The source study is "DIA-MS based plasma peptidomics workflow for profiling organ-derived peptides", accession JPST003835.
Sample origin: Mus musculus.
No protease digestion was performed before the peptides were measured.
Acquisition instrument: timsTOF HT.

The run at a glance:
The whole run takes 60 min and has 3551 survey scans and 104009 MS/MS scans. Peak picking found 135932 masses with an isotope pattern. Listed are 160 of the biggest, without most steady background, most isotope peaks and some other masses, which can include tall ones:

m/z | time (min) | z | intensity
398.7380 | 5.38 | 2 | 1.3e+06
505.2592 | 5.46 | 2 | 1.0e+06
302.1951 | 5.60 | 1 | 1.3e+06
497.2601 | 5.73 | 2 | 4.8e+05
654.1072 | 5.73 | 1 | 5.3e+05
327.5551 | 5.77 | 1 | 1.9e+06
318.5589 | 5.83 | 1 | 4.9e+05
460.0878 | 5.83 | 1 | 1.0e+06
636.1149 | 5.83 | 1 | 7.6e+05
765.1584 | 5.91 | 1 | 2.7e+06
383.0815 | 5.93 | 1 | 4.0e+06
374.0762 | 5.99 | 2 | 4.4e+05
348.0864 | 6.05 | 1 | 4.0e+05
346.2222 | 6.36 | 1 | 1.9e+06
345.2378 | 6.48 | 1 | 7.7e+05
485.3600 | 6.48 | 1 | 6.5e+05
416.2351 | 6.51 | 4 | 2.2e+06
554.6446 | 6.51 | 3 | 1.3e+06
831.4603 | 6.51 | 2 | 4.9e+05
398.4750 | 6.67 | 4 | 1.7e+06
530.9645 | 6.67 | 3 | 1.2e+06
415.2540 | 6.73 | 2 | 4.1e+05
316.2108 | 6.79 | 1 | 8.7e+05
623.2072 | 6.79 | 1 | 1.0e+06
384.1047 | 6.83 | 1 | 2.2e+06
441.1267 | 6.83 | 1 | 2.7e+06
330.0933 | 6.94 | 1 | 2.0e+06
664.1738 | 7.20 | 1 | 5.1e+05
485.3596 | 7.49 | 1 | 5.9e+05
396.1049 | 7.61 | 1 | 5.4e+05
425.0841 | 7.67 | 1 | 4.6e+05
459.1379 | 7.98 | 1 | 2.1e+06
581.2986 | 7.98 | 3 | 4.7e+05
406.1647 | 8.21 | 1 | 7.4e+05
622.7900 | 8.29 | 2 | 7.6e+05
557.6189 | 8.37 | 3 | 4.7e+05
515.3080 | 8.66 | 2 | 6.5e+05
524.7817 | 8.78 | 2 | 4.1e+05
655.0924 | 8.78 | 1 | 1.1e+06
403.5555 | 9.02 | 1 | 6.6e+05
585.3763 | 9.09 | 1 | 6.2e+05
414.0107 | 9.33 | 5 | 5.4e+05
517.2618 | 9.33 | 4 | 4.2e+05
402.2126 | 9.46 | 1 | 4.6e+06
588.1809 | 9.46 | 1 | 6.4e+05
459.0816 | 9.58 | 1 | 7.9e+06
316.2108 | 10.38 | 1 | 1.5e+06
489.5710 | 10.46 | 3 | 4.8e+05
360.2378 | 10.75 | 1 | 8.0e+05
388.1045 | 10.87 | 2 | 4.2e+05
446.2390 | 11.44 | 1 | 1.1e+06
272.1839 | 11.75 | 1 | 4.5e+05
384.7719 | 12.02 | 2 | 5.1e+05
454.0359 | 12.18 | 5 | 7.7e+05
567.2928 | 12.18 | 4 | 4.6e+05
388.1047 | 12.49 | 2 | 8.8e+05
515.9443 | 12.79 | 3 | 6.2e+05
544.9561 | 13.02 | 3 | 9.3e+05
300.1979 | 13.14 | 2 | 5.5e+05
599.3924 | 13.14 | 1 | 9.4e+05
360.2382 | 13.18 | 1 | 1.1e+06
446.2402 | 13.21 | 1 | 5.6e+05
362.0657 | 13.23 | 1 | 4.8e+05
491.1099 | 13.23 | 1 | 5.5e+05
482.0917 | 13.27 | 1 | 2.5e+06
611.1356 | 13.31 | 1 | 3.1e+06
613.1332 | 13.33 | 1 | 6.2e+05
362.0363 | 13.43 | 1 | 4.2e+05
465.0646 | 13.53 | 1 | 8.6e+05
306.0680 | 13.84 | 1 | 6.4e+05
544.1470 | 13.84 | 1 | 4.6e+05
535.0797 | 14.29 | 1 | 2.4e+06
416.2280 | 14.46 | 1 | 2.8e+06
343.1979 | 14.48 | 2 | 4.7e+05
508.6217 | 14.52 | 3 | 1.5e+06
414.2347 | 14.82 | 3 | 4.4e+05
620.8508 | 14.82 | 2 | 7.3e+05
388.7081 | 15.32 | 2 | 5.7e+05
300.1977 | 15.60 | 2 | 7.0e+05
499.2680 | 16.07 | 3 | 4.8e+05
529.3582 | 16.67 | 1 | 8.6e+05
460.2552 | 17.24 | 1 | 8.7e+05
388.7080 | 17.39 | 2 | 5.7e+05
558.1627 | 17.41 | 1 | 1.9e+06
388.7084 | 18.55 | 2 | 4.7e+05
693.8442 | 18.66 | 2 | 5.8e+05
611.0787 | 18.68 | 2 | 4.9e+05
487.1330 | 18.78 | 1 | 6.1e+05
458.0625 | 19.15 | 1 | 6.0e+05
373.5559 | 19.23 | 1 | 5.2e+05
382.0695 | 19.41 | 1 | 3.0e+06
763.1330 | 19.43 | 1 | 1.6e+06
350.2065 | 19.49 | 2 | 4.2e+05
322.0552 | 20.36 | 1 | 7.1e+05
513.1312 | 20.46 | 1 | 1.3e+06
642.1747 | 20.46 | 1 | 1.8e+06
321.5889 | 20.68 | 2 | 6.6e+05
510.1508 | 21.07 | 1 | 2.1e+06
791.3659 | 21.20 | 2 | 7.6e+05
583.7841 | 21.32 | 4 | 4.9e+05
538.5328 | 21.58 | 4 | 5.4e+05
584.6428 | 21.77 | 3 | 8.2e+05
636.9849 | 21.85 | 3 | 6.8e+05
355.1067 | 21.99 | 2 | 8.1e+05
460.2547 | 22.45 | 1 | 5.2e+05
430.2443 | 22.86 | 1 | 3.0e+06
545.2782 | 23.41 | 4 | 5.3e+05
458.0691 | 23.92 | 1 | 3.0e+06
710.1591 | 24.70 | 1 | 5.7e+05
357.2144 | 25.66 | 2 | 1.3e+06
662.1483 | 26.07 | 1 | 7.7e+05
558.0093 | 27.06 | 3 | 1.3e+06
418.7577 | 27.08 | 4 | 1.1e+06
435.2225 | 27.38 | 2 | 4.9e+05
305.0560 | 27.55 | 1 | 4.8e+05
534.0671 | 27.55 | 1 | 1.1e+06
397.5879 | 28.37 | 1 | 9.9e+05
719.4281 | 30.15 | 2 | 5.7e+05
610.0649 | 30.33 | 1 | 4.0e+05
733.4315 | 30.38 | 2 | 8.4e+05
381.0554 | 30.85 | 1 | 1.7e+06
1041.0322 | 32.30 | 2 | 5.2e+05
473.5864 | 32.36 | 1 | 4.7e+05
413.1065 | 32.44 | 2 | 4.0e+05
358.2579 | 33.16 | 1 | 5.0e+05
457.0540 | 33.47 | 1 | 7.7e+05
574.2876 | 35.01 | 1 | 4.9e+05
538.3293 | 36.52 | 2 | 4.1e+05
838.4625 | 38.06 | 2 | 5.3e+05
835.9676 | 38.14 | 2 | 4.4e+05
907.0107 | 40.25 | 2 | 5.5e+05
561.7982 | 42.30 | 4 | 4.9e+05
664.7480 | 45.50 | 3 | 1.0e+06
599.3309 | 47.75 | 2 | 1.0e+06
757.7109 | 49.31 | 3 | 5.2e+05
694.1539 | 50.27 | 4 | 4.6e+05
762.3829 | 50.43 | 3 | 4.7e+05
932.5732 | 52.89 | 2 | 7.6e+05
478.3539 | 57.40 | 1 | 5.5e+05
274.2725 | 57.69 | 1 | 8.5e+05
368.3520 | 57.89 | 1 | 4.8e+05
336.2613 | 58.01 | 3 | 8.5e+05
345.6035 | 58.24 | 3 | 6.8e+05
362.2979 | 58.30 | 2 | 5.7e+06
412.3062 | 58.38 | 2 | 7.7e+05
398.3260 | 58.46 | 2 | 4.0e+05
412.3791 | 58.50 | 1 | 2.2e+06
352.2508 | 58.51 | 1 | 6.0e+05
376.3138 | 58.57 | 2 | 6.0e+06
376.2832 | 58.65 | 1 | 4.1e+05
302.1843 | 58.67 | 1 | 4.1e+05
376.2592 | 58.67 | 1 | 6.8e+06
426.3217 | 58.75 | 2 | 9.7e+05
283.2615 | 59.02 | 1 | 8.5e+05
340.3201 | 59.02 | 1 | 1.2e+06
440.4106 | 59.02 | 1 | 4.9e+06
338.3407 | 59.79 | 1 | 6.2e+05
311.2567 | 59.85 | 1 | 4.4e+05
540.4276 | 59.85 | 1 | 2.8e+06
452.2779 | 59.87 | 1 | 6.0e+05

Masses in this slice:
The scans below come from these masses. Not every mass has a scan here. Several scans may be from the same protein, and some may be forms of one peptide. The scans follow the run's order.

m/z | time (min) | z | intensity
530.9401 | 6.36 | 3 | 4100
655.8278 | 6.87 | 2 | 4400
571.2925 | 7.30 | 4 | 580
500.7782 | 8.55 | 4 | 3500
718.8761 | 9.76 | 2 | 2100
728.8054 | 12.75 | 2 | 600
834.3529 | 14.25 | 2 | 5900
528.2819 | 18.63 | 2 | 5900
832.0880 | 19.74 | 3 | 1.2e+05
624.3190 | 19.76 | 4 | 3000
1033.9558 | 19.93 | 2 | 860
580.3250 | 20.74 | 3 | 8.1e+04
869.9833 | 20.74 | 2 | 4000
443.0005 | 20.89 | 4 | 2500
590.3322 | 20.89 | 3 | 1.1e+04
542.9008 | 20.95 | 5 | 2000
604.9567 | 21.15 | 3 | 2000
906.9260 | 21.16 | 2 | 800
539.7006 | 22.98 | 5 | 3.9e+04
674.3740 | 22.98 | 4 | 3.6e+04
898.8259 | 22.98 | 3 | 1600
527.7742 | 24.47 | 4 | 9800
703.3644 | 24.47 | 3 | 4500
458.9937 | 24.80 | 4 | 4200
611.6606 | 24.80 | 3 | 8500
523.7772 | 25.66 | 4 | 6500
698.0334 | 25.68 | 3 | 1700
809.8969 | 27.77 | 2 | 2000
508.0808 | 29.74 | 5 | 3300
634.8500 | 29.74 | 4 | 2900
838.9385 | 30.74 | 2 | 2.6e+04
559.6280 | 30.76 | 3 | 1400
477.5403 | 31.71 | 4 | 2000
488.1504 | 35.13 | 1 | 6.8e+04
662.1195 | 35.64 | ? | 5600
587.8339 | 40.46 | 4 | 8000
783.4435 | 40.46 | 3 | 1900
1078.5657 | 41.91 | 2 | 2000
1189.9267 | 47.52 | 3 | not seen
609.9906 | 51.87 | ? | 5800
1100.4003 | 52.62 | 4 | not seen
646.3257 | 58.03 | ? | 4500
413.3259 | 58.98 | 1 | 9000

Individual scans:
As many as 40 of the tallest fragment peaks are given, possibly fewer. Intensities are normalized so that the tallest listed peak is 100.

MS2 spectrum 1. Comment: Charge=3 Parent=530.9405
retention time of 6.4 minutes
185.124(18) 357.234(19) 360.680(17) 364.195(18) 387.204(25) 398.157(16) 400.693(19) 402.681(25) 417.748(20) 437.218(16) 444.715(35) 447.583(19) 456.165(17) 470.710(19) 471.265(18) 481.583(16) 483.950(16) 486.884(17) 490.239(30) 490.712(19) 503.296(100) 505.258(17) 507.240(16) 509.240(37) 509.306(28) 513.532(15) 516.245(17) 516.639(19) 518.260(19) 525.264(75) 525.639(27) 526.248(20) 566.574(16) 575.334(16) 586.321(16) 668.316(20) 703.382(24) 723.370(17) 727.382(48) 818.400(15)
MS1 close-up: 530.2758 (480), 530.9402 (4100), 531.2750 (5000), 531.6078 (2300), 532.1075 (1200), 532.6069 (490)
Peak identities:
503.296 y4+
703.382 y6+ +EA
818.400 y7+ +D
727.382 y12++
387.204 b6++
444.715 b7++ +D
509.240 b8++ +E
400.693 y7-H2O++
526.248 y9-NH3++
525.264 p-NH3+++
Matches: {"HKRTYSDEASQLR": "probable"}
Protein: Rab11 family-interacting protein 5 (Rab11fip5, Q8R361)

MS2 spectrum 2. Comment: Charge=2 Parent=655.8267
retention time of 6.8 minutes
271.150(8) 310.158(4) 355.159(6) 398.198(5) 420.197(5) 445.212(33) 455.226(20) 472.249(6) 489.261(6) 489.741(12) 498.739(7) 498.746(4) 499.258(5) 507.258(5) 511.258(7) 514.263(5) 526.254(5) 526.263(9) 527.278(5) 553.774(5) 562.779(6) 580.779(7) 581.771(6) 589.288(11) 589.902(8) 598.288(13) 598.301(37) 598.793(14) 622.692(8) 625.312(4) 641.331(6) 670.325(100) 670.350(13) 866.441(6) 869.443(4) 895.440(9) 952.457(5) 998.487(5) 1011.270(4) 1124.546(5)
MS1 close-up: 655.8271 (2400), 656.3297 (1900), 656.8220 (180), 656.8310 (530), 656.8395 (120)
Peak identities:
641.331 y6+
866.441 y8+ +PQ
271.150 b2+ +RN
445.212 b4+ +SS
670.325 b6+ +PQ
895.440 b8+ +PQ
498.746 b9++ +T
1124.546 b10+ +Q
562.779 b10++
598.288 b11++ +A
398.198 y4-H2O+
526.263 y5-H2O+
489.741 b9-H2O++
553.774 b10-H2O++
589.288 b11-H2O++
455.226 internal QPQT
598.793 b11++ M+1
Matches: {"RNSSPQPQTQAP": "secure"}
Protein: Purkinje cell protein 2 (Pcp2, P12660)

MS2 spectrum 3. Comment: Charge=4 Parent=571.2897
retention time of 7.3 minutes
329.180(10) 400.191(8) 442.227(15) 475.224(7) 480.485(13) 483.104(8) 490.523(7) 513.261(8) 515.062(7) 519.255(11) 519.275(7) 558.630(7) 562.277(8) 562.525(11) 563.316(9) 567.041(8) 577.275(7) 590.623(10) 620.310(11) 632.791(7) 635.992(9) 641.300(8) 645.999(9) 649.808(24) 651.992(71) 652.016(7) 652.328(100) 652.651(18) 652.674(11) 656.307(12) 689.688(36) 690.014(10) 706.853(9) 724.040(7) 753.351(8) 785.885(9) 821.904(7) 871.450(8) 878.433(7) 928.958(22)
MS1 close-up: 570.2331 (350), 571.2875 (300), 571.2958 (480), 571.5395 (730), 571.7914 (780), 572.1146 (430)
Peak identities:
519.255 y4+
656.307 y5+ +H
649.808 y10++
590.623 y14+++
928.958 y15++ +S
651.992 y16+++ +P
689.688 y17+++ +L
329.180 b3+ +NTL
513.261 b5+ +PS
871.450 b8+ +KET
577.275 y9-NH3++
641.300 y10-NH3++
567.041 p-NH3++++
400.191 internal NER
442.227 internal PSKE
652.328 y16+++ M+1
Matches: {"NTLPSKETIQQEKEHNERT": "probable"}
Protein: Thymosin beta 15b like (Tmsb15l, Q8C0W0)

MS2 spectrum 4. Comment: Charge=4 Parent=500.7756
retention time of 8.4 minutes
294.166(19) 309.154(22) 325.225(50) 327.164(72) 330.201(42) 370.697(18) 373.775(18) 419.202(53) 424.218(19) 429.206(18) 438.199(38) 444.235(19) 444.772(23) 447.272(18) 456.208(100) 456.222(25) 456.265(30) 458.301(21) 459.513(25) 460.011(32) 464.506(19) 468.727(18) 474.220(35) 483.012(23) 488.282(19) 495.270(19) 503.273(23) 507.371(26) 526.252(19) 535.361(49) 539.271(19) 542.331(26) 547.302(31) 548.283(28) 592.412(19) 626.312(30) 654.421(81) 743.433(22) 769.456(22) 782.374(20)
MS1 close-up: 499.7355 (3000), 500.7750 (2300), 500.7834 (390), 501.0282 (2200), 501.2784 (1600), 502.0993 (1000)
Peak identities:
330.201 y3+ +PLT
458.301 y4+ +K
654.421 y6+ +PV
444.772 y8++ +PH
488.282 y9++ +S
474.220 b4+
327.164 b3-H2O+
456.208 b4-H2O+
782.374 b7-H2O+
456.222 b8-NH3++
325.225 internal PVK
419.202 internal PSPH
535.361 internal PVKPL
Matches: {"ESKEPTQKPSPHPVKPLT": "probable"}
Protein: Rab11 family-interacting protein 5 (Rab11fip5, Q8R361)

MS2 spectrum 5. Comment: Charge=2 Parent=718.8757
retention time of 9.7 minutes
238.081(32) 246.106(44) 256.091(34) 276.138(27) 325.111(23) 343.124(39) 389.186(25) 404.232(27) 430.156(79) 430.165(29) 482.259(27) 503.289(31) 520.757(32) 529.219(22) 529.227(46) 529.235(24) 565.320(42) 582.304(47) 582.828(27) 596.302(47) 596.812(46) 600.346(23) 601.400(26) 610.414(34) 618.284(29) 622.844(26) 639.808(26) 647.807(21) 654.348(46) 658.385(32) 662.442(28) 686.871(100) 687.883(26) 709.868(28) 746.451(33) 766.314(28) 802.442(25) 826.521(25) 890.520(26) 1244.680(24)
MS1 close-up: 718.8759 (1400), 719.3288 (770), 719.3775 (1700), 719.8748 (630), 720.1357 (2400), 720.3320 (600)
Peak identities:
601.400 y5+
890.520 y8+ +AAM[+15.9949]
654.348 y13++
596.302 b12++
802.442 y7-NH3+
256.091 b3-H2O+
343.124 b4-H2O+
430.156 b5-H2O+
529.227 b6-H2O+
246.106 a3+
686.871 p-CH4SO++
709.868 p-H2O++
389.186 internal VAAM[+15.9949]
404.232 internal M[+15.9949]KK
Matches: {"[+42.0106]-SGSSSVAAM[+15.9949]KKVVQ": "probable"}
Protein: Guanine nucleotide-binding protein G(I)/G(S)/G(O) subunit gamma-5 (Gng5, Q80SZ7)

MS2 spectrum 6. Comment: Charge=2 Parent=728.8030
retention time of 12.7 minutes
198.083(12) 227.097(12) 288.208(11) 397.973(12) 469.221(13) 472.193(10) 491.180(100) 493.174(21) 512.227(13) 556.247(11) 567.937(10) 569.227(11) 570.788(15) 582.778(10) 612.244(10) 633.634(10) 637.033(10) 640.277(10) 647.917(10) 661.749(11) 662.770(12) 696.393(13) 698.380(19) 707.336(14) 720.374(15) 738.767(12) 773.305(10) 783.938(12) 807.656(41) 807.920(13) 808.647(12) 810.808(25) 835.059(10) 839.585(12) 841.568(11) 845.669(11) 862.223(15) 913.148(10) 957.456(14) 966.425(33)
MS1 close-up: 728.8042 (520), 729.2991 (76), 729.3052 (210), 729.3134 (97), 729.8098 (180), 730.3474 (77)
Peak identities:
491.180 y4+
773.305 y8+
556.247 b5+
966.425 b10+
Matches: {"QNPESQGGPAPEMD": "uncertain"}
Protein: Purkinje cell protein 2 (Pcp2, P12660), if the peptide is right

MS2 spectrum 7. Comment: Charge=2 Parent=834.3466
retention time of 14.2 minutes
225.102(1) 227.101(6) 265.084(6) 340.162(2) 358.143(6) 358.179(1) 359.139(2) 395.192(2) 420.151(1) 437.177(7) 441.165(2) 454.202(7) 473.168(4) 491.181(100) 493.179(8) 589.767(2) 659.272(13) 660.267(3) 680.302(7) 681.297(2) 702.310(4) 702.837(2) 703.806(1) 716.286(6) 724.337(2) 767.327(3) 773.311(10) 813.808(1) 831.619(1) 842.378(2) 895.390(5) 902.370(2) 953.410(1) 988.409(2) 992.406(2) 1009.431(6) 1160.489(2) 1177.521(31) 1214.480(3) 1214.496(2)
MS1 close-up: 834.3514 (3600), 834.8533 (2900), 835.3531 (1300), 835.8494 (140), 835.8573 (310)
Peak identities:
265.084 y2+ +MD
491.181 y4+ +PE
659.272 y6+ +PA
716.286 y7+ +G
773.311 y8+ +G
988.409 y10+ +SQ
1214.496 y12+ +PE
340.162 b4+
454.202 b5+ +N
680.302 b7+ +PE
767.327 b8+ +S
895.390 b9+ +Q
1009.431 b11+ +GG
1177.521 b13+ +PA
473.168 y4-H2O+
437.177 b5-NH3+
992.406 b11-NH3+
1160.489 b13-NH3+
227.101 internal PE
358.143 internal PEM
395.192 internal PAPE
Matches: {"GPGQNPESQGGPAPEMD": "probable"}
Protein: Purkinje cell protein 2 (Pcp2, P12660)

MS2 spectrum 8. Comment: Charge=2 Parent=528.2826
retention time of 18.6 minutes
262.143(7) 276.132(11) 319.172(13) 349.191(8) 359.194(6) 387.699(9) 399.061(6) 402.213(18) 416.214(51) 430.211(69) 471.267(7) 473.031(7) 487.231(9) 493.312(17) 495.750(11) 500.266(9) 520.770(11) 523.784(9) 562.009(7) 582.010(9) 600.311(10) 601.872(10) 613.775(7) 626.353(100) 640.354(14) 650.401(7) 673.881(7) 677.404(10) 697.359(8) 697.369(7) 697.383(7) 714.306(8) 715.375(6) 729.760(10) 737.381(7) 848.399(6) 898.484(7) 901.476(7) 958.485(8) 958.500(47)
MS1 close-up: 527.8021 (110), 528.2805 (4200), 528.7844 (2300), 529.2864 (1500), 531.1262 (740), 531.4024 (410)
Peak identities:
262.143 y2+ +KD
359.194 y3+ +P
416.214 y4+ +G
626.353 y6+ +PI
901.476 y8+ +FQ
958.500 y9+ +G
430.211 b4+
640.354 b6+ +PI
697.369 b7+ +G
737.381 y7-NH3+
402.213 a4+
493.312 internal PIGPK
Matches: {"PGFQPIGPKD": "secure"}
Protein: Purkinje cell protein 2 (Pcp2, P12660)

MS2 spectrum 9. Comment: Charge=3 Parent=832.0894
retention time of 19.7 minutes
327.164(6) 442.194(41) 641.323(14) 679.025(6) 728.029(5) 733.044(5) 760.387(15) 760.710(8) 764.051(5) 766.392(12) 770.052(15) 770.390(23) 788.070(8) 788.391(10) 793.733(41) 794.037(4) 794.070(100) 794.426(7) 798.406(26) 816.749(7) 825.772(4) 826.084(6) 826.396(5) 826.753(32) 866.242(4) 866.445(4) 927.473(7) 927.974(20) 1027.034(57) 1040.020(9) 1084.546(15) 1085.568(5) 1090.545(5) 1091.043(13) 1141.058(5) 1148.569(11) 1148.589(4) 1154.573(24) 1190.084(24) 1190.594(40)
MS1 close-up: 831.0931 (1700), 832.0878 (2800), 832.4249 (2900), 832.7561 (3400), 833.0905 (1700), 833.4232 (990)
Relative to scan 2, the neutral mass is about 1183.61 Da heavier. Shared peaks include that scan's y6+ and y8+. Moved by the same mass, divided by the ion's charge: scan 2's b9++ to 1090.545 (b20++ here), b10++ to 1154.573 (b21++ here), b11++ to 1190.084 (b22++ here).
Peak identities:
641.323 y6+
866.445 y8+ +PQ
1027.034 y19++
1084.546 y20++ +D
1148.569 y21++ +Q
327.164 b3+ +TPQ
442.194 b4+ +D
927.473 b17++
1040.020 b19++ +PQ
1090.545 b20++ +T
1154.573 b21++ +Q
1190.084 b22++ +A
798.406 y14-H2O++
826.084 p-H2O+++
826.396 p-NH3+++
1091.043 b20++ M+1
1190.594 b22++ M+1
Matches: {"TPQDPAALSFRRNSSPQPQTQAP": "probable"}
Protein: Purkinje cell protein 2 (Pcp2, P12660)

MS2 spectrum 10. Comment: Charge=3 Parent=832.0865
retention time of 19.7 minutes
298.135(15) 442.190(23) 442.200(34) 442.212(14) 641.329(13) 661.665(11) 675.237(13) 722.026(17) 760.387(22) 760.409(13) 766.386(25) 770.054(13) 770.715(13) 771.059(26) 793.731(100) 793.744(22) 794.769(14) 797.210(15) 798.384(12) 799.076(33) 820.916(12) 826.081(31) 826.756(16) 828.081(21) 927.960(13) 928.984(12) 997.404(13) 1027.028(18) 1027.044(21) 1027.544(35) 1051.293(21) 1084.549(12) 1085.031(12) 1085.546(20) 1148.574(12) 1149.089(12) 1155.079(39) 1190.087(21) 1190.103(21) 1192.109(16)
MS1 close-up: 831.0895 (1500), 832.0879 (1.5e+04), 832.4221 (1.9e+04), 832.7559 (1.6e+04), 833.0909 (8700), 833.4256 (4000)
The same precursor as scan 9 and at about the same time. Recurring here: that scan's b4+, b22++, y6+, y19++, y20++ and y21++.
Peak identities:
641.329 y6+
1027.028 y19++
1084.549 y20++ +D
1148.574 y21++ +Q
442.190 b4+
1190.087 b22++
298.135 y3-NH3+
826.081 p-H2O+++
Matches: {"TPQDPAALSFRRNSSPQPQTQAP": "uncertain"}
Protein: Purkinje cell protein 2 (Pcp2, P12660), if the peptide is right

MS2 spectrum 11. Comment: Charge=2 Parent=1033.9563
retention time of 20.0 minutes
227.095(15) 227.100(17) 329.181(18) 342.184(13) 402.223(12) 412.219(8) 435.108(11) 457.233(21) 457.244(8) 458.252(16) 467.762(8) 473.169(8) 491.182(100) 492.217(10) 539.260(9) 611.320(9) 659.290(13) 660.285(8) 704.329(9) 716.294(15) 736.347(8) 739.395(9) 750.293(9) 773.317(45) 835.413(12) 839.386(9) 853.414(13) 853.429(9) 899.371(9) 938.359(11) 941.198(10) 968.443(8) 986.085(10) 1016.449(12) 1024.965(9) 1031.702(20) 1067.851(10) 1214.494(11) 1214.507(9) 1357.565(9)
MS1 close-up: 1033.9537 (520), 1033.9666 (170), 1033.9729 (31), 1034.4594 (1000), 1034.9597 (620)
Against scan 7, this peptide measures about 399.22 Da heavier. The peaks in common include that scan's y4+, y7+, y8+ and y12+. Moved by the same mass: scan 7's b5+ to 853.414 (b9+ here).
Peak identities:
491.182 y4+
716.294 y7+ +GPA
773.317 y8+ +G
1214.494 y12+
329.181 b3+ +SLQ
457.244 b5+ +AG
611.320 b7+ +PG
853.414 b9+ +QN
473.169 y4-H2O+
835.413 b9-H2O+
1024.965 p-H2O++
Matches: {"SLQAGPGQNPESQGGPAPEMD": "probable"}
Protein: Purkinje cell protein 2 (Pcp2, P12660)

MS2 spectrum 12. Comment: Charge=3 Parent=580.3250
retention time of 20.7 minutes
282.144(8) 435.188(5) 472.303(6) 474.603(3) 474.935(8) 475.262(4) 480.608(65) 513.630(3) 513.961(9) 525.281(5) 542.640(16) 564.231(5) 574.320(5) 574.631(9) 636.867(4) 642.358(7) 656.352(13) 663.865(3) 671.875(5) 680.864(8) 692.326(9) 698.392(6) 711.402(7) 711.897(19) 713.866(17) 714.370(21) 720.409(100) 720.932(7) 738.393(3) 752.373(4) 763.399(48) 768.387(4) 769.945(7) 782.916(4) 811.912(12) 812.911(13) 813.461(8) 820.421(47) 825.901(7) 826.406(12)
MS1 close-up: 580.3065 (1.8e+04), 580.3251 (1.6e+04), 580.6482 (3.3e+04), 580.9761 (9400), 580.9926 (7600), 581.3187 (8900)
Peak identities:
671.875 y11++
720.409 y12++ +P
480.608 y12+++
769.945 y13++ +V
513.630 y13+++
813.461 y14++ +S
542.640 y14+++
782.916 b14++
711.402 y12-H2O++
711.897 y12-NH3++
282.144 b3-H2O+
574.320 p-H2O+++
Matches: {"[+42.0106]-ASVPAEAETRQRLLR": "probable"}
Protein: Small G protein signaling modulator 1 (Sgsm1, Q8BPQ7)

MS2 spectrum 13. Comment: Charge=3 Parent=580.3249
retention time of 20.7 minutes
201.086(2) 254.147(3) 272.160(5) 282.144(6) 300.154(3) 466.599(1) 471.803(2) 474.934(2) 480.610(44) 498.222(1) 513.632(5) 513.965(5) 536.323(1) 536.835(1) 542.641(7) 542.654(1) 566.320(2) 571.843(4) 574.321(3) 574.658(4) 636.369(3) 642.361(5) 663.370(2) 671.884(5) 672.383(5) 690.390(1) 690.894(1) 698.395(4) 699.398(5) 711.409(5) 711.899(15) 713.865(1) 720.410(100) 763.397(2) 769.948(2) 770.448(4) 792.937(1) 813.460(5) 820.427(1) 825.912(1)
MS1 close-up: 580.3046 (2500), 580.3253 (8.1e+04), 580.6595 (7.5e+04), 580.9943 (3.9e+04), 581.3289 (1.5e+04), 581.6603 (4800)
Same precursor as scan 12 and at about the same time. The peaks in common include scan 12's y11++, y12++, y12+++, y13++, y13+++, y14++ and y14+++.
Peak identities:
471.803 y7++
536.323 y8++ +E
571.843 y9++ +A
636.369 y10++ +E
671.884 y11++ +A
720.410 y12++ +P
480.610 y12+++
769.948 y13++ +V
513.632 y13+++
813.460 y14++ +S
542.641 y14+++
201.086 b2+ +[+42.0106]-AS
300.154 b3+ +V
663.370 y11-NH3++
711.409 y12-H2O++
711.899 y12-NH3++
282.144 b3-H2O+
272.160 a3+
574.321 p-H2O+++
574.658 p-NH3+++
498.222 internal PAEAE
513.965 y13+++ M+1
672.383 y11++ M+1
Matches: {"[+42.0106]-ASVPAEAETRQRLLR": "secure"}
Protein: Small G protein signaling modulator 1 (Sgsm1, Q8BPQ7)

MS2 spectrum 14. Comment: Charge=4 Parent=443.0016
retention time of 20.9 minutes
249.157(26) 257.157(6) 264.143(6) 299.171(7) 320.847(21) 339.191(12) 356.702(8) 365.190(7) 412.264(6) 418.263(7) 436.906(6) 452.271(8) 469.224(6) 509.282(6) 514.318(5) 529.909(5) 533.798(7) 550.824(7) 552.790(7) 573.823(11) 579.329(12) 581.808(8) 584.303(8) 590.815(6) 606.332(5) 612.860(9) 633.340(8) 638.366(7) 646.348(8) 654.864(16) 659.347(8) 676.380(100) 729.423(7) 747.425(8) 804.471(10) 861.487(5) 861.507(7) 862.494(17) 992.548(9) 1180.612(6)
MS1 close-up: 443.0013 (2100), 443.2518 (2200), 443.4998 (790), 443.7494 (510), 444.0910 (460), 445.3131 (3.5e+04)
Peak identities:
579.329 y4+
676.380 y5+ +P
804.471 y6+ +K
861.487 y7+ +G
992.548 y8+ +M
1180.612 y10+ +ST
590.815 y10++
654.864 y11++ +K
436.906 y11+++
659.347 y5-NH3+
581.808 y10-H2O++
646.348 y11-NH3++
Matches: {"ALYIKSTMGKPQRLY": "secure"}
Protein: Large ribosomal subunit protein uL1 (Rpl10a, P53026)

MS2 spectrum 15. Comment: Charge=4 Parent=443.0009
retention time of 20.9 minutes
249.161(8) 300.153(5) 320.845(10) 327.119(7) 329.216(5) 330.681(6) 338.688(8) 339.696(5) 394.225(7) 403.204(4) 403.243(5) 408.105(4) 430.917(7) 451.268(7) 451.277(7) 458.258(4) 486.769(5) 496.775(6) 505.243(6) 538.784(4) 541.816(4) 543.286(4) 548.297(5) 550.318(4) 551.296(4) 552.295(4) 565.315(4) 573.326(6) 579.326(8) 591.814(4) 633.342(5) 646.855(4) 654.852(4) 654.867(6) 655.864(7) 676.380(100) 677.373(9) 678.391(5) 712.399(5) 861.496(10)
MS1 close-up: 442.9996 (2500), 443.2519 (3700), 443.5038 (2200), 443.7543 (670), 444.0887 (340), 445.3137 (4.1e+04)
The same precursor as scan 14 and at about the same time. The peaks in common include scan 14's y4+, y5+ and y7+.
Peak identities:
451.268 y3+ +RLY
579.326 y4+ +Q
676.380 y5+ +P
861.496 y7+ +GK
496.775 y8++ +M
394.225 y6-NH3++
Matches: {"ALYIKSTMGKPQRLY": "probable"}
Protein: Large ribosomal subunit protein uL1 (Rpl10a, P53026)

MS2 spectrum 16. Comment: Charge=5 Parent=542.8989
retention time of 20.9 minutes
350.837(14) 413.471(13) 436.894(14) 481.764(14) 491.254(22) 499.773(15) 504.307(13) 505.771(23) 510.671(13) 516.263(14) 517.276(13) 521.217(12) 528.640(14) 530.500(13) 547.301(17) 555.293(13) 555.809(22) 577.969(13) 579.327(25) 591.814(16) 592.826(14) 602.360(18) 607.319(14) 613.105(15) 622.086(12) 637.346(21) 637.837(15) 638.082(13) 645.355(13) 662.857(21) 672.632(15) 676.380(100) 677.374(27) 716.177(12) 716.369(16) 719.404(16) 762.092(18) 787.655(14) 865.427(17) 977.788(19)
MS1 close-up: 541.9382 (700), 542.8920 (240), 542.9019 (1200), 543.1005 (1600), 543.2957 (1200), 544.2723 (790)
Peak identities:
579.327 y4+
676.380 y5+ +P
555.293 y9++
662.857 y11++ +KS
719.404 y12++ +I
555.809 b9++
637.346 b10++ +Y
547.301 b9-NH3++
Matches: {"KNWQNVRALYIKSTM[+15.9949]GKPQRLY": "probable"}
Protein: Large ribosomal subunit protein uL1 (Rpl10a, P53026)

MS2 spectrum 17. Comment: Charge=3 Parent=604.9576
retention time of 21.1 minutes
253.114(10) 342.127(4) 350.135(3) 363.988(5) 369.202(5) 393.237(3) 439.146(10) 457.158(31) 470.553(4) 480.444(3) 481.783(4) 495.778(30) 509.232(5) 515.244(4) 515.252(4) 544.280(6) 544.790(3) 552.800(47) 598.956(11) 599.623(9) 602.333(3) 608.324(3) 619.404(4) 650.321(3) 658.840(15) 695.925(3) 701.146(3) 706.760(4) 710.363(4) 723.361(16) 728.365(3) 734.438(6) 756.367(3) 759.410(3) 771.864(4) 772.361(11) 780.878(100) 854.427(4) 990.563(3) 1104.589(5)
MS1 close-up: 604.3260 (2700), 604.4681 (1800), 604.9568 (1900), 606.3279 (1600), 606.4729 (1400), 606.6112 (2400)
Peak identities:
253.114 y2+ +FS
393.237 b3+ +HVR
619.404 b5+ +LL
734.438 b6+ +D
495.778 b8++ +QQ
1104.589 b9+ +N
552.800 b9++
658.840 b11++ +PD
723.361 b12++ +E
780.878 b13++ +D
350.135 y3-H2O+
544.280 b9-NH3++
650.321 b11-NH3++
771.864 b13-H2O++
772.361 b13-NH3++
598.956 p-H2O+++
342.127 internal PDE
457.158 internal PDED
Matches: {"HVRLLDQQNPDEDFS": "secure"}
Protein: Adapter molecule crk (Crk, Q64010)

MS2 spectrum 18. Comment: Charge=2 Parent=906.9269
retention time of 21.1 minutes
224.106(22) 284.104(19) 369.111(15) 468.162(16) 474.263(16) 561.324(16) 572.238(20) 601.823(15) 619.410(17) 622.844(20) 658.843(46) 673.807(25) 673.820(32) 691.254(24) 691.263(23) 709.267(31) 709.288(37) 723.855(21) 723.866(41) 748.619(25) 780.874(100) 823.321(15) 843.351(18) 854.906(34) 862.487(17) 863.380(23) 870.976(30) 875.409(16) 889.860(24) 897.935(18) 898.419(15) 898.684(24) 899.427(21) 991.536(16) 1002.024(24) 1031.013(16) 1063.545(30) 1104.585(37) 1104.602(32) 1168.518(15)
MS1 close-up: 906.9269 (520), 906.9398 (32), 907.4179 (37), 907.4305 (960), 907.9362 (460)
The same neutral mass as scan 17, in a different charge state and at about the same time. Recurring here: that scan's b5+, b9+, b11++ and b13++.
Peak identities:
709.267 y6+
823.321 y7+ +N
619.410 b5+
862.487 b7+ +DQ
1104.585 b9+ +QN
658.843 b11++ +PD
780.874 b13++ +ED
691.254 y6-H2O+
897.935 p-H2O++
898.419 p-NH3++
Matches: {"HVRLLDQQNPDEDFS": "probable"}
Protein: Adapter molecule crk (Crk, Q64010)

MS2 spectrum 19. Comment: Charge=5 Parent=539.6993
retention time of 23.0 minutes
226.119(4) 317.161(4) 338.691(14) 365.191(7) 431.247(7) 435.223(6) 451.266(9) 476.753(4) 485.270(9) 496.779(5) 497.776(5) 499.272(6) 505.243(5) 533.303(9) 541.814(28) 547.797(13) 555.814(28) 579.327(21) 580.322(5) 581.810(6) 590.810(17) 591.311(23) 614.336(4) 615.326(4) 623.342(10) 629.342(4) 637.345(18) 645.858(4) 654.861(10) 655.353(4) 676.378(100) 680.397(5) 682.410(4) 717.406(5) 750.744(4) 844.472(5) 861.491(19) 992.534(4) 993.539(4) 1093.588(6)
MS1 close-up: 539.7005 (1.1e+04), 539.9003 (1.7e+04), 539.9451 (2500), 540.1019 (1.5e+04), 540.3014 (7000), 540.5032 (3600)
Against scan 16, this peptide measures about 16.00 Da lighter. Shared peaks include that scan's b9++, b10++, y4+ and y5+. Shifted by that mass, divided by the ion's charge: scan 16's y11++ to 654.861.
Peak identities:
451.266 y3+ +RLY
579.327 y4+ +Q
676.378 y5+ +P
338.691 y5++
861.491 y7+ +GK
431.247 y7++
992.534 y8+ +M
496.779 y8++
1093.588 y9+ +T
590.810 y10++ +S
654.861 y11++ +K
499.272 b8++
555.814 b9++ +L
637.345 b10++ +Y
844.472 y7-NH3+
581.810 y10-H2O++
645.858 y11-H2O++
226.119 b2-NH3+
591.311 y10++ M+1
993.539 y8+ M+1
Matches: {"KNWQNVRALYIKSTMGKPQRLY": "secure"}
Protein: Large ribosomal subunit protein uL1 (Rpl10a, P53026)

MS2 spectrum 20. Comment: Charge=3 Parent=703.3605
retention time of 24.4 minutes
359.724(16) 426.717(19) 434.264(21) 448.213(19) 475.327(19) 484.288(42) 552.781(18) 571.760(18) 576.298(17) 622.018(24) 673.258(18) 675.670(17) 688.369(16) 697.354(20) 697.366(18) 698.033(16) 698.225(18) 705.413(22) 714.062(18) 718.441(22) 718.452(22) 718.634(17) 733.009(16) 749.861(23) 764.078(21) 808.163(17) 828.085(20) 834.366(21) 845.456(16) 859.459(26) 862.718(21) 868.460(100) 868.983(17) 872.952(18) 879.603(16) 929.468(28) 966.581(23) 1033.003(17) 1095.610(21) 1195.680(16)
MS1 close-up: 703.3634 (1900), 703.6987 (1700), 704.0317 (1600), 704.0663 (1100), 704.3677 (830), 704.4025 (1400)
Peak identities:
475.327 y4+
718.441 y6+ +DK
359.724 y6++
966.581 y8+ +TF
1095.610 y9+ +E
868.460 y15++
571.760 b10++
859.459 y15-H2O++
697.366 p-H2O+++
Matches: {"[+42.0106]-SDKPDLSEVETFDKSKLK": "probable"}
Protein: Thymosin beta 15b like (Tmsb15l, Q8C0W0)

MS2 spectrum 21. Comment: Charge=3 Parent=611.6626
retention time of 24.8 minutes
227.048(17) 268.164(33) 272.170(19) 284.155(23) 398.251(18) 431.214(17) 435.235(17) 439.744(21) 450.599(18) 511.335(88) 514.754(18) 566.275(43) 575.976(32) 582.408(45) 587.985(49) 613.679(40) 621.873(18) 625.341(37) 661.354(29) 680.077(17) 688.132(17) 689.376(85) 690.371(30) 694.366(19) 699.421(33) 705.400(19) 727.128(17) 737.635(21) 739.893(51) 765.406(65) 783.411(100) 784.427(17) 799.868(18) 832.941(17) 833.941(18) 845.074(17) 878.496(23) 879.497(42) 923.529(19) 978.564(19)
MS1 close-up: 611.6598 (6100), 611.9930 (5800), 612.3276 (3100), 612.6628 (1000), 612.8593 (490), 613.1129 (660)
Peak identities:
272.170 y2+ +PR
435.235 y3+ +Y
566.275 y4+ +M
694.366 y5+ +K
765.406 y6+ +A
878.496 y7+ +L
439.744 y7++
625.341 y12++
689.376 y14++ +GA
739.893 y15++ +T
783.411 y16++ +S
832.941 y17++ +V
587.985 y18+++ +P
268.164 b3+ +APV
Matches: {"APVSTGAGGGTVLAKMYPR": "secure"}
Protein: Gastrin-releasing peptide (Grp, Q8R1I2)

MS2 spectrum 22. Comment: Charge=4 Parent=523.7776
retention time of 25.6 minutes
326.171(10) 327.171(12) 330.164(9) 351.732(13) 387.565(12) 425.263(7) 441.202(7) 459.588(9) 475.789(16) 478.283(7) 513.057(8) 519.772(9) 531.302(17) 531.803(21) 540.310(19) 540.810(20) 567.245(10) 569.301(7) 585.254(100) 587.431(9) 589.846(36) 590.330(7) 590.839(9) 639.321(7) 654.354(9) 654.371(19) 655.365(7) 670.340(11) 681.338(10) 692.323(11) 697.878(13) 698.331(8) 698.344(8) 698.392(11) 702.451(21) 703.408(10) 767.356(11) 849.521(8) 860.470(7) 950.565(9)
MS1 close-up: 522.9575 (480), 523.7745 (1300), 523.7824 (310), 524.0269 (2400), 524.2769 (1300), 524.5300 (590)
Peak identities:
587.431 y5+
702.451 y6+ +D
351.732 y6++
849.521 y7+ +F
425.263 y7++
950.565 y8+ +T
475.789 y8++
540.310 y9++ +E
589.846 y10++ +V
654.371 y11++ +E
697.878 y12++ +S
860.470 y15++ +PDL
585.254 b5+
698.331 b6+ +L
531.302 y9-H2O++
531.803 y9-NH3++
567.245 b5-H2O+
767.356 b7-H2O+
670.340 a6+
326.171 internal PDL
330.164 internal LSE
540.810 y9++ M+1
Matches: {"[+42.0106]-SDKPDLSEVETFDKAKLK": "secure"}
Protein: Thymosin beta 15b like (Tmsb15l, Q8C0W0)

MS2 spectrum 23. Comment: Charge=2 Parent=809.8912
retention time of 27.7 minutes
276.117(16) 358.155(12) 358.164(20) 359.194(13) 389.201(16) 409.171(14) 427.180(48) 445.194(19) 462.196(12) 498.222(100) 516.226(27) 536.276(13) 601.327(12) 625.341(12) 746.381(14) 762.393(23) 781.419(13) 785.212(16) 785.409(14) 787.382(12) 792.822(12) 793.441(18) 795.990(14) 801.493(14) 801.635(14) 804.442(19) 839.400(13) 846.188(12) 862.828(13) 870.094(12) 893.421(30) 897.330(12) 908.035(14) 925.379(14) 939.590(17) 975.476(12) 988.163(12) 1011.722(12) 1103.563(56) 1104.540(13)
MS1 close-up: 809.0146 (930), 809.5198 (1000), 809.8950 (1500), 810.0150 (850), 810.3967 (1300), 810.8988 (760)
Peak identities:
276.117 y2+ +QE
389.201 y3+ +I
762.393 y6+ +MKN
893.421 y7+ +M
1103.563 y9+ +PL
358.164 b3+ +EVE
445.194 b4+ +S
516.226 b5+ +A
427.180 b4-H2O+
498.222 b5-H2O+
839.400 b8-H2O+
Matches: {"EVESAPLMMKNIQE": "secure"}
Protein: Acrosin-binding protein (Acrbp, Q3V140)

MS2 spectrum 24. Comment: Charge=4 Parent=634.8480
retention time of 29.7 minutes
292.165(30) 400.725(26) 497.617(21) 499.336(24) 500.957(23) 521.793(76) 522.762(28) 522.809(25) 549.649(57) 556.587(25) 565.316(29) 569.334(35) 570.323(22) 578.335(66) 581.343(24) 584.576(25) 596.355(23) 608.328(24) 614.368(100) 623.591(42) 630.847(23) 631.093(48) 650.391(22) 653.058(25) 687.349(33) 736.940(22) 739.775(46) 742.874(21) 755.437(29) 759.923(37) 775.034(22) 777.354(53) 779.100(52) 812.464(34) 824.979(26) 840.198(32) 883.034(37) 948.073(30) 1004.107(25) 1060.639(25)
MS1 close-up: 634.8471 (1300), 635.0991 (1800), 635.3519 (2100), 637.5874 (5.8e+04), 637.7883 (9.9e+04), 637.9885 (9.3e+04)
Peak identities:
777.354 y7+
499.336 b4+
614.368 b5+ +D
400.725 b6++ +W
521.793 b8++ +NK
578.335 b9++ +I
759.923 b12++ +LSY
549.649 b13+++ +K
596.355 b5-H2O+
569.334 b9-H2O++
Matches: {"RTKIDWNKILSYKIGKEMQNA": "probable"}
Protein: F-actin-capping protein subunit alpha-1 (Capza1, P47753) (or a close relative)

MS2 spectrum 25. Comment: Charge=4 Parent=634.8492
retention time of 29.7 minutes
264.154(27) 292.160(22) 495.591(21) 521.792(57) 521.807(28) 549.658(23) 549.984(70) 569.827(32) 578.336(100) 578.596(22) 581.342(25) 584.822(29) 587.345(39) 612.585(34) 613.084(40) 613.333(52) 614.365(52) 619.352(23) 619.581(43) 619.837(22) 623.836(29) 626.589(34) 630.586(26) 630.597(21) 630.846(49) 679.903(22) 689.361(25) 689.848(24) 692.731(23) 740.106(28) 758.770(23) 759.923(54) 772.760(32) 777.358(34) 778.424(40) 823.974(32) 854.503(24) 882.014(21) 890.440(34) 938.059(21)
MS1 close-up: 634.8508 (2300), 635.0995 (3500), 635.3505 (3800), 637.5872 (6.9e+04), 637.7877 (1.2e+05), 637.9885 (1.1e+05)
The same precursor as scan 24 and at about the same time. The peaks in common include that scan's b5+, b8++, b9++, b12++, b13+++ and y7+.
Peak identities:
777.358 y7+
890.440 y8+ +I
614.365 b5+
521.792 b8++ +WNK
578.336 b9++ +I
759.923 b12++ +LSY
823.974 b13++ +K
549.658 b13+++
587.345 b14+++ +I
778.424 b19+++
569.827 b9-NH3++
630.586 p-NH3++++
Matches: {"RTKIDWNKILSYKIGKEMQNA": "probable"}
Protein: F-actin-capping protein subunit alpha-1 (Capza1, P47753) (or a close relative)

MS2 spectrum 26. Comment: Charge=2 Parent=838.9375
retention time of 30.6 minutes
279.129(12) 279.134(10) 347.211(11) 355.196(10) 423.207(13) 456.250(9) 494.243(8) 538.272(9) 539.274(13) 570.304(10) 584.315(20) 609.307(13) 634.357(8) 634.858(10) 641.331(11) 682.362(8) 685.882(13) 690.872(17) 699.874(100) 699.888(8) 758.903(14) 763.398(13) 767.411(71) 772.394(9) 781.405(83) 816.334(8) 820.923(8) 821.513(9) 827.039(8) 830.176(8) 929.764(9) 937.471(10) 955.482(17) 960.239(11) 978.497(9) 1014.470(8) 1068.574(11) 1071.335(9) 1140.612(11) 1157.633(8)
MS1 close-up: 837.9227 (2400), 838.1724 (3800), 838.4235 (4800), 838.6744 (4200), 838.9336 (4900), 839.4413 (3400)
Against scan 21, this peptide measures about 156.11 Da lighter. Shifted by that mass: scan 21's y3+ to 279.134 (y2+ here), y5+ to 538.272 (y4+ here), y6+ to 609.307 (y5+ here).
Peak identities:
279.134 y2+ +YP
538.272 y4+ +KM
609.307 y5+ +A
355.196 b4+
456.250 b5+ +T
584.315 b7+ +GA
641.331 b8+ +G
955.482 b12+
1068.574 b13+ +L
634.357 b15++ +AK
699.874 b16++ +M
781.405 b17++ +Y
937.471 b12-H2O+
690.872 b16-H2O++
772.394 b17-H2O++
423.207 internal KMY
494.243 internal AKMY
634.858 b15++ M+1
Matches: {"APVSTGAGGGTVLAKMYP": "secure"}
Protein: Gastrin-releasing peptide (Grp, Q8R1I2)

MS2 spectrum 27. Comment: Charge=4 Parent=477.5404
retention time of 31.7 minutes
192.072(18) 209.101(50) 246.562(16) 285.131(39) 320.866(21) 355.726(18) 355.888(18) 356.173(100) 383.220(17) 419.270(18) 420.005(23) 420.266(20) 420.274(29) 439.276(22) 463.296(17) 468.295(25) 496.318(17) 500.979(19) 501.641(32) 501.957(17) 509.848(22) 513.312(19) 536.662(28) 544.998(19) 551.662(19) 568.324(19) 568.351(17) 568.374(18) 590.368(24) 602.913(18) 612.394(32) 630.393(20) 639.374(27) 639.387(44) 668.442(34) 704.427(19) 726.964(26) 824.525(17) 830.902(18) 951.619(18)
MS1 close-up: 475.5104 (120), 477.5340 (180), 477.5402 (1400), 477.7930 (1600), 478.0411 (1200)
Peak identities:
630.393 y5+
726.964 y13++
209.101 b2+ +AH
356.173 b3+ +F
568.324 b5+ +VL
639.374 b12++
383.220 b7-H2O++
439.276 internal KRGP
Matches: {"AHFVLSKRGPLAKIWLA": "probable"}
Protein: Double-strand-break repair protein rad21 homolog (Rad21, Q61550)

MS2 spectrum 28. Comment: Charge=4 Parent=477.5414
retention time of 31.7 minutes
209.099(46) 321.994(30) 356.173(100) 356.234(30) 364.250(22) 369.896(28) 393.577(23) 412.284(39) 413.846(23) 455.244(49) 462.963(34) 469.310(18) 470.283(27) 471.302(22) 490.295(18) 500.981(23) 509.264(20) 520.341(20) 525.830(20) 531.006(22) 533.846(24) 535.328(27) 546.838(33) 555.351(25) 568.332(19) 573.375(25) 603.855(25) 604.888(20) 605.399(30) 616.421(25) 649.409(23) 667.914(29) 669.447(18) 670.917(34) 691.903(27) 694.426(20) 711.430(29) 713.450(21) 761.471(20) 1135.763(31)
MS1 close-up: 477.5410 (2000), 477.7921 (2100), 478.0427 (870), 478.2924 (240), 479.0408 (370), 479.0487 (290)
Peak identities:
356.173 b3+ +AHF
455.244 b4+ +V
568.332 b5+ +L
470.283 b8++ +SKR
603.855 b11++ +GPL
694.426 b13-H2O++
Matches: {"AHFVLSKRGPLAKIWLA": "probable"}
Protein: Double-strand-break repair protein rad21 homolog (Rad21, Q61550)

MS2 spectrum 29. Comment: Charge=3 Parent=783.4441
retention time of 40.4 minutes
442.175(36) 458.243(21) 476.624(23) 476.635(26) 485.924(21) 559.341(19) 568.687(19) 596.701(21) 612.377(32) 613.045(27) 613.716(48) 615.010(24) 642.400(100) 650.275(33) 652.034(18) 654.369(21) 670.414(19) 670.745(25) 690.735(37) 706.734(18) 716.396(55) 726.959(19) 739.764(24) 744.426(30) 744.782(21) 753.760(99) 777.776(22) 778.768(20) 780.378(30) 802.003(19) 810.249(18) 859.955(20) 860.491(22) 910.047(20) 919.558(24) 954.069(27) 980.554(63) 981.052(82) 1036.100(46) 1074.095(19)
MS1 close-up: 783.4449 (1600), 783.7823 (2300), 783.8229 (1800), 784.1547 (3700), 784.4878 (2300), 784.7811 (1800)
Relative to scan 27, the neutral mass is about 441.18 Da heavier. Shared peaks include scan 27's y13++. Moved by the same mass, divided by the ion's charge: that scan's b2+ to 650.275 (b5+ here), b12++ to 859.955 (b15++ here).
Peak identities:
670.414 y12++
726.959 y13++ +L
954.069 y17++
690.735 y18+++ +Y
739.764 y19+++ +F
442.175 b3+ +MFY
650.275 b5+ +AH
859.955 b15++
980.554 b17++ +KI
910.047 y16-NH3++
777.776 p-NH3+++
981.052 b17++ M+1
Matches: {"MFYAHFVLSKRGPLAKIWLA": "probable"}
Protein: Double-strand-break repair protein rad21 homolog (Rad21, Q61550)

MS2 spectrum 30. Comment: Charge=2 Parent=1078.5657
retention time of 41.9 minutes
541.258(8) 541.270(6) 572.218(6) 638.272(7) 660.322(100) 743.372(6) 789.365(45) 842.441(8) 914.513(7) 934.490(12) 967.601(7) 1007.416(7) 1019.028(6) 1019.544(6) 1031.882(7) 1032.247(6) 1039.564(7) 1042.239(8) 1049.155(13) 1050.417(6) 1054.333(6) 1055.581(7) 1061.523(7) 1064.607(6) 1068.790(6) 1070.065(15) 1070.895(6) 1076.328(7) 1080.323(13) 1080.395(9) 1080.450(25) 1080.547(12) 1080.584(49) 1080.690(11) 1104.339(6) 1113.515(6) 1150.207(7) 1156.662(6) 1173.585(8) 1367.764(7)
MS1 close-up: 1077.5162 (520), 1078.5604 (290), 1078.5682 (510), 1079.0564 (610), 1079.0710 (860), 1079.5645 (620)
Peak identities:
660.322 y7+
789.365 y8+ +E
743.372 b7+
842.441 b8+ +V
1367.764 b13+
1019.028 b20++
1070.065 p-NH3++
541.258 internal PDGTGL
Matches: {"MVIDNGIVKALNVEPDGTGLT": "probable"}
Protein: Peroxiredoxin-5, mitochondrial (Prdx5, P99029)

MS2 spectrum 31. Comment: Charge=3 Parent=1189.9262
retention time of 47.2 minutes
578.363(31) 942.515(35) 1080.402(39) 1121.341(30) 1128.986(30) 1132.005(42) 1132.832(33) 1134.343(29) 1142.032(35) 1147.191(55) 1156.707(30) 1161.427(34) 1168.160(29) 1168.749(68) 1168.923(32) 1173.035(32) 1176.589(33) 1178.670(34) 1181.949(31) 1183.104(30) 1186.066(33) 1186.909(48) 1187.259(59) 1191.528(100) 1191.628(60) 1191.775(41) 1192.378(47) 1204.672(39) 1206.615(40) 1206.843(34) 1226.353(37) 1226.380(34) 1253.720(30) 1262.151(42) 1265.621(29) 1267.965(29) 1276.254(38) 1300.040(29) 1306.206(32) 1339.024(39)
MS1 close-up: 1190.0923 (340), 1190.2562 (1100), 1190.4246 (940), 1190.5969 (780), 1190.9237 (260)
Peak identities: none
Matches: no reliable match

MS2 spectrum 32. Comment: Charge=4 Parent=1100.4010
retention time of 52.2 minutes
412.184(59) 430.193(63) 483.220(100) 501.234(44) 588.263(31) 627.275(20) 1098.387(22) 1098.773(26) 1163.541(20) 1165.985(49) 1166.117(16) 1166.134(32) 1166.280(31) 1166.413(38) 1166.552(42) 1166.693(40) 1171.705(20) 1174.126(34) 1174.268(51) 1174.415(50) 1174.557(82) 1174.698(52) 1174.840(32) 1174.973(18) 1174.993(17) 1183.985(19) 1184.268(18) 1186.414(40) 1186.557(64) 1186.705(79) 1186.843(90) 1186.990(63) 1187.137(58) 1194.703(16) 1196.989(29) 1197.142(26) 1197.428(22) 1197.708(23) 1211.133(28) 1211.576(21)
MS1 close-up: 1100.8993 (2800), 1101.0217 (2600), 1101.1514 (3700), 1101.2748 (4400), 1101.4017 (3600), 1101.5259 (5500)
Peak identities: none
Matches: unknown

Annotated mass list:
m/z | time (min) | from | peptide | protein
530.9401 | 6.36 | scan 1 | HKRTYSDEASQLR | Rab11fip5
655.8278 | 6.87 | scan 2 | RNSSPQPQTQAP | Pcp2
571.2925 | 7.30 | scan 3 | NTLPSKETIQQEKEHNERT | Tmsb15l
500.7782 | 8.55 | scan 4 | ESKEPTQKPSPHPVKPLT | Rab11fip5
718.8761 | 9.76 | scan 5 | [+42.0106]-SGSSSVAAM[+15.9949]KKVVQ | Gng5
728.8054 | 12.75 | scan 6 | QNPESQGGPAPEMD (uncertain) | Pcp2, if the peptide is right
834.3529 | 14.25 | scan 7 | GPGQNPESQGGPAPEMD | Pcp2
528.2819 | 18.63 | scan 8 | PGFQPIGPKD | Pcp2
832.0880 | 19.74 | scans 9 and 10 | TPQDPAALSFRRNSSPQPQTQAP | Pcp2
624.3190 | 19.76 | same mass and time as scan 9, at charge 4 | TPQDPAALSFRRNSSPQPQTQAP | Pcp2
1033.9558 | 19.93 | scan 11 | SLQAGPGQNPESQGGPAPEMD | Pcp2
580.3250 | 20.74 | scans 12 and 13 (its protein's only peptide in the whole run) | [+42.0106]-ASVPAEAETRQRLLR | Sgsm1 (rests on one peptide)
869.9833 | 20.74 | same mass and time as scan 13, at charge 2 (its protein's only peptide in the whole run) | [+42.0106]-ASVPAEAETRQRLLR | Sgsm1 (rests on one peptide)
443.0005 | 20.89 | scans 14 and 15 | ALYIKSTMGKPQRLY | Rpl10a
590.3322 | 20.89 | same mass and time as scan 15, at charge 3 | ALYIKSTMGKPQRLY | Rpl10a
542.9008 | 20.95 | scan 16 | KNWQNVRALYIKSTM[+15.9949]GKPQRLY | Rpl10a
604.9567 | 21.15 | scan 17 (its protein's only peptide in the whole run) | HVRLLDQQNPDEDFS | Crk (rests on one peptide)
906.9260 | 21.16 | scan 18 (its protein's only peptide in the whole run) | HVRLLDQQNPDEDFS | Crk (rests on one peptide)
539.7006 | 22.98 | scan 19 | KNWQNVRALYIKSTMGKPQRLY | Rpl10a
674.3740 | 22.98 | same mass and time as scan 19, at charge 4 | KNWQNVRALYIKSTMGKPQRLY | Rpl10a
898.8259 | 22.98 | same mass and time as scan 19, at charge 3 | KNWQNVRALYIKSTMGKPQRLY | Rpl10a
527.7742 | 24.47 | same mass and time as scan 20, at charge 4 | [+42.0106]-SDKPDLSEVETFDKSKLK | Tmsb15l
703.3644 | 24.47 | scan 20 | [+42.0106]-SDKPDLSEVETFDKSKLK | Tmsb15l
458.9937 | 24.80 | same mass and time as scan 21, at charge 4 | APVSTGAGGGTVLAKMYPR | Grp
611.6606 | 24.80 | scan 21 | APVSTGAGGGTVLAKMYPR | Grp
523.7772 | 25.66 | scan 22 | [+42.0106]-SDKPDLSEVETFDKAKLK | Tmsb15l
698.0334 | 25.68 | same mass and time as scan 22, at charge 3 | [+42.0106]-SDKPDLSEVETFDKAKLK | Tmsb15l
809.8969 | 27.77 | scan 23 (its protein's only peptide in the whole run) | EVESAPLMMKNIQE | Acrbp (rests on one peptide)
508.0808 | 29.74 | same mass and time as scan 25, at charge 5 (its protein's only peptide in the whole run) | RTKIDWNKILSYKIGKEMQNA | Capza1 (or a close relative) (rests on one peptide)
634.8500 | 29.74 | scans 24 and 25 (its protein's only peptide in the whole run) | RTKIDWNKILSYKIGKEMQNA | Capza1 (or a close relative) (rests on one peptide)
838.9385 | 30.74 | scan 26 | APVSTGAGGGTVLAKMYP | Grp
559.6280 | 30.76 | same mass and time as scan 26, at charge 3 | APVSTGAGGGTVLAKMYP | Grp
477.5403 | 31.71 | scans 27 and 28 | AHFVLSKRGPLAKIWLA | Rad21
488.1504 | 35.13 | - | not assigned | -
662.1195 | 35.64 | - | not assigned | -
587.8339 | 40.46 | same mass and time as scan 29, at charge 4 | MFYAHFVLSKRGPLAKIWLA | Rad21
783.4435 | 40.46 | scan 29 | MFYAHFVLSKRGPLAKIWLA | Rad21
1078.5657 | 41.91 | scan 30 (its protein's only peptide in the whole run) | MVIDNGIVKALNVEPDGTGLT | Prdx5 (rests on one peptide)
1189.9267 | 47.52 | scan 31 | not assigned | -
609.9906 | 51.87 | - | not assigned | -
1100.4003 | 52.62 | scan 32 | not assigned | -
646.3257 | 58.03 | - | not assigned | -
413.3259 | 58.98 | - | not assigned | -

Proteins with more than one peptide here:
- Scans 1 and 4: 2 peptides of Rab11 family-interacting protein 5 (Rab11fip5, Q8R361). These scans cover residues 302-314 and 506-523 of its 645 residues.
- Scans 2, 7, 8, 9 and 11: 5 peptides of Purkinje cell protein 2 (Pcp2, P12660). These scans cover residues 28-48, 73-82 and 98-120 of its 120 residues. Scans 6 and 10 may belong here too.
- Scans 3, 20 and 22: 3 peptides of Thymosin beta 15b like (Tmsb15l, Q8C0W0). These scans cover residues 2-19, 37-54 and 62-80 of its 80 residues.
- Scans 14, 15, 16 and 19: 2 peptides of Large ribosomal subunit protein uL1 (Rpl10a, P53026). These scans cover residues 196-217 of its 217 residues.
- Scans 21 and 26: 2 peptides of Gastrin-releasing peptide (Grp, Q8R1I2). These scans cover residues 24-42 of its 146 residues.
- Scans 27, 28 and 29: 2 peptides of Double-strand-break repair protein rad21 homolog (Rad21, Q61550). These scans cover residues 1-20 of its 635 residues.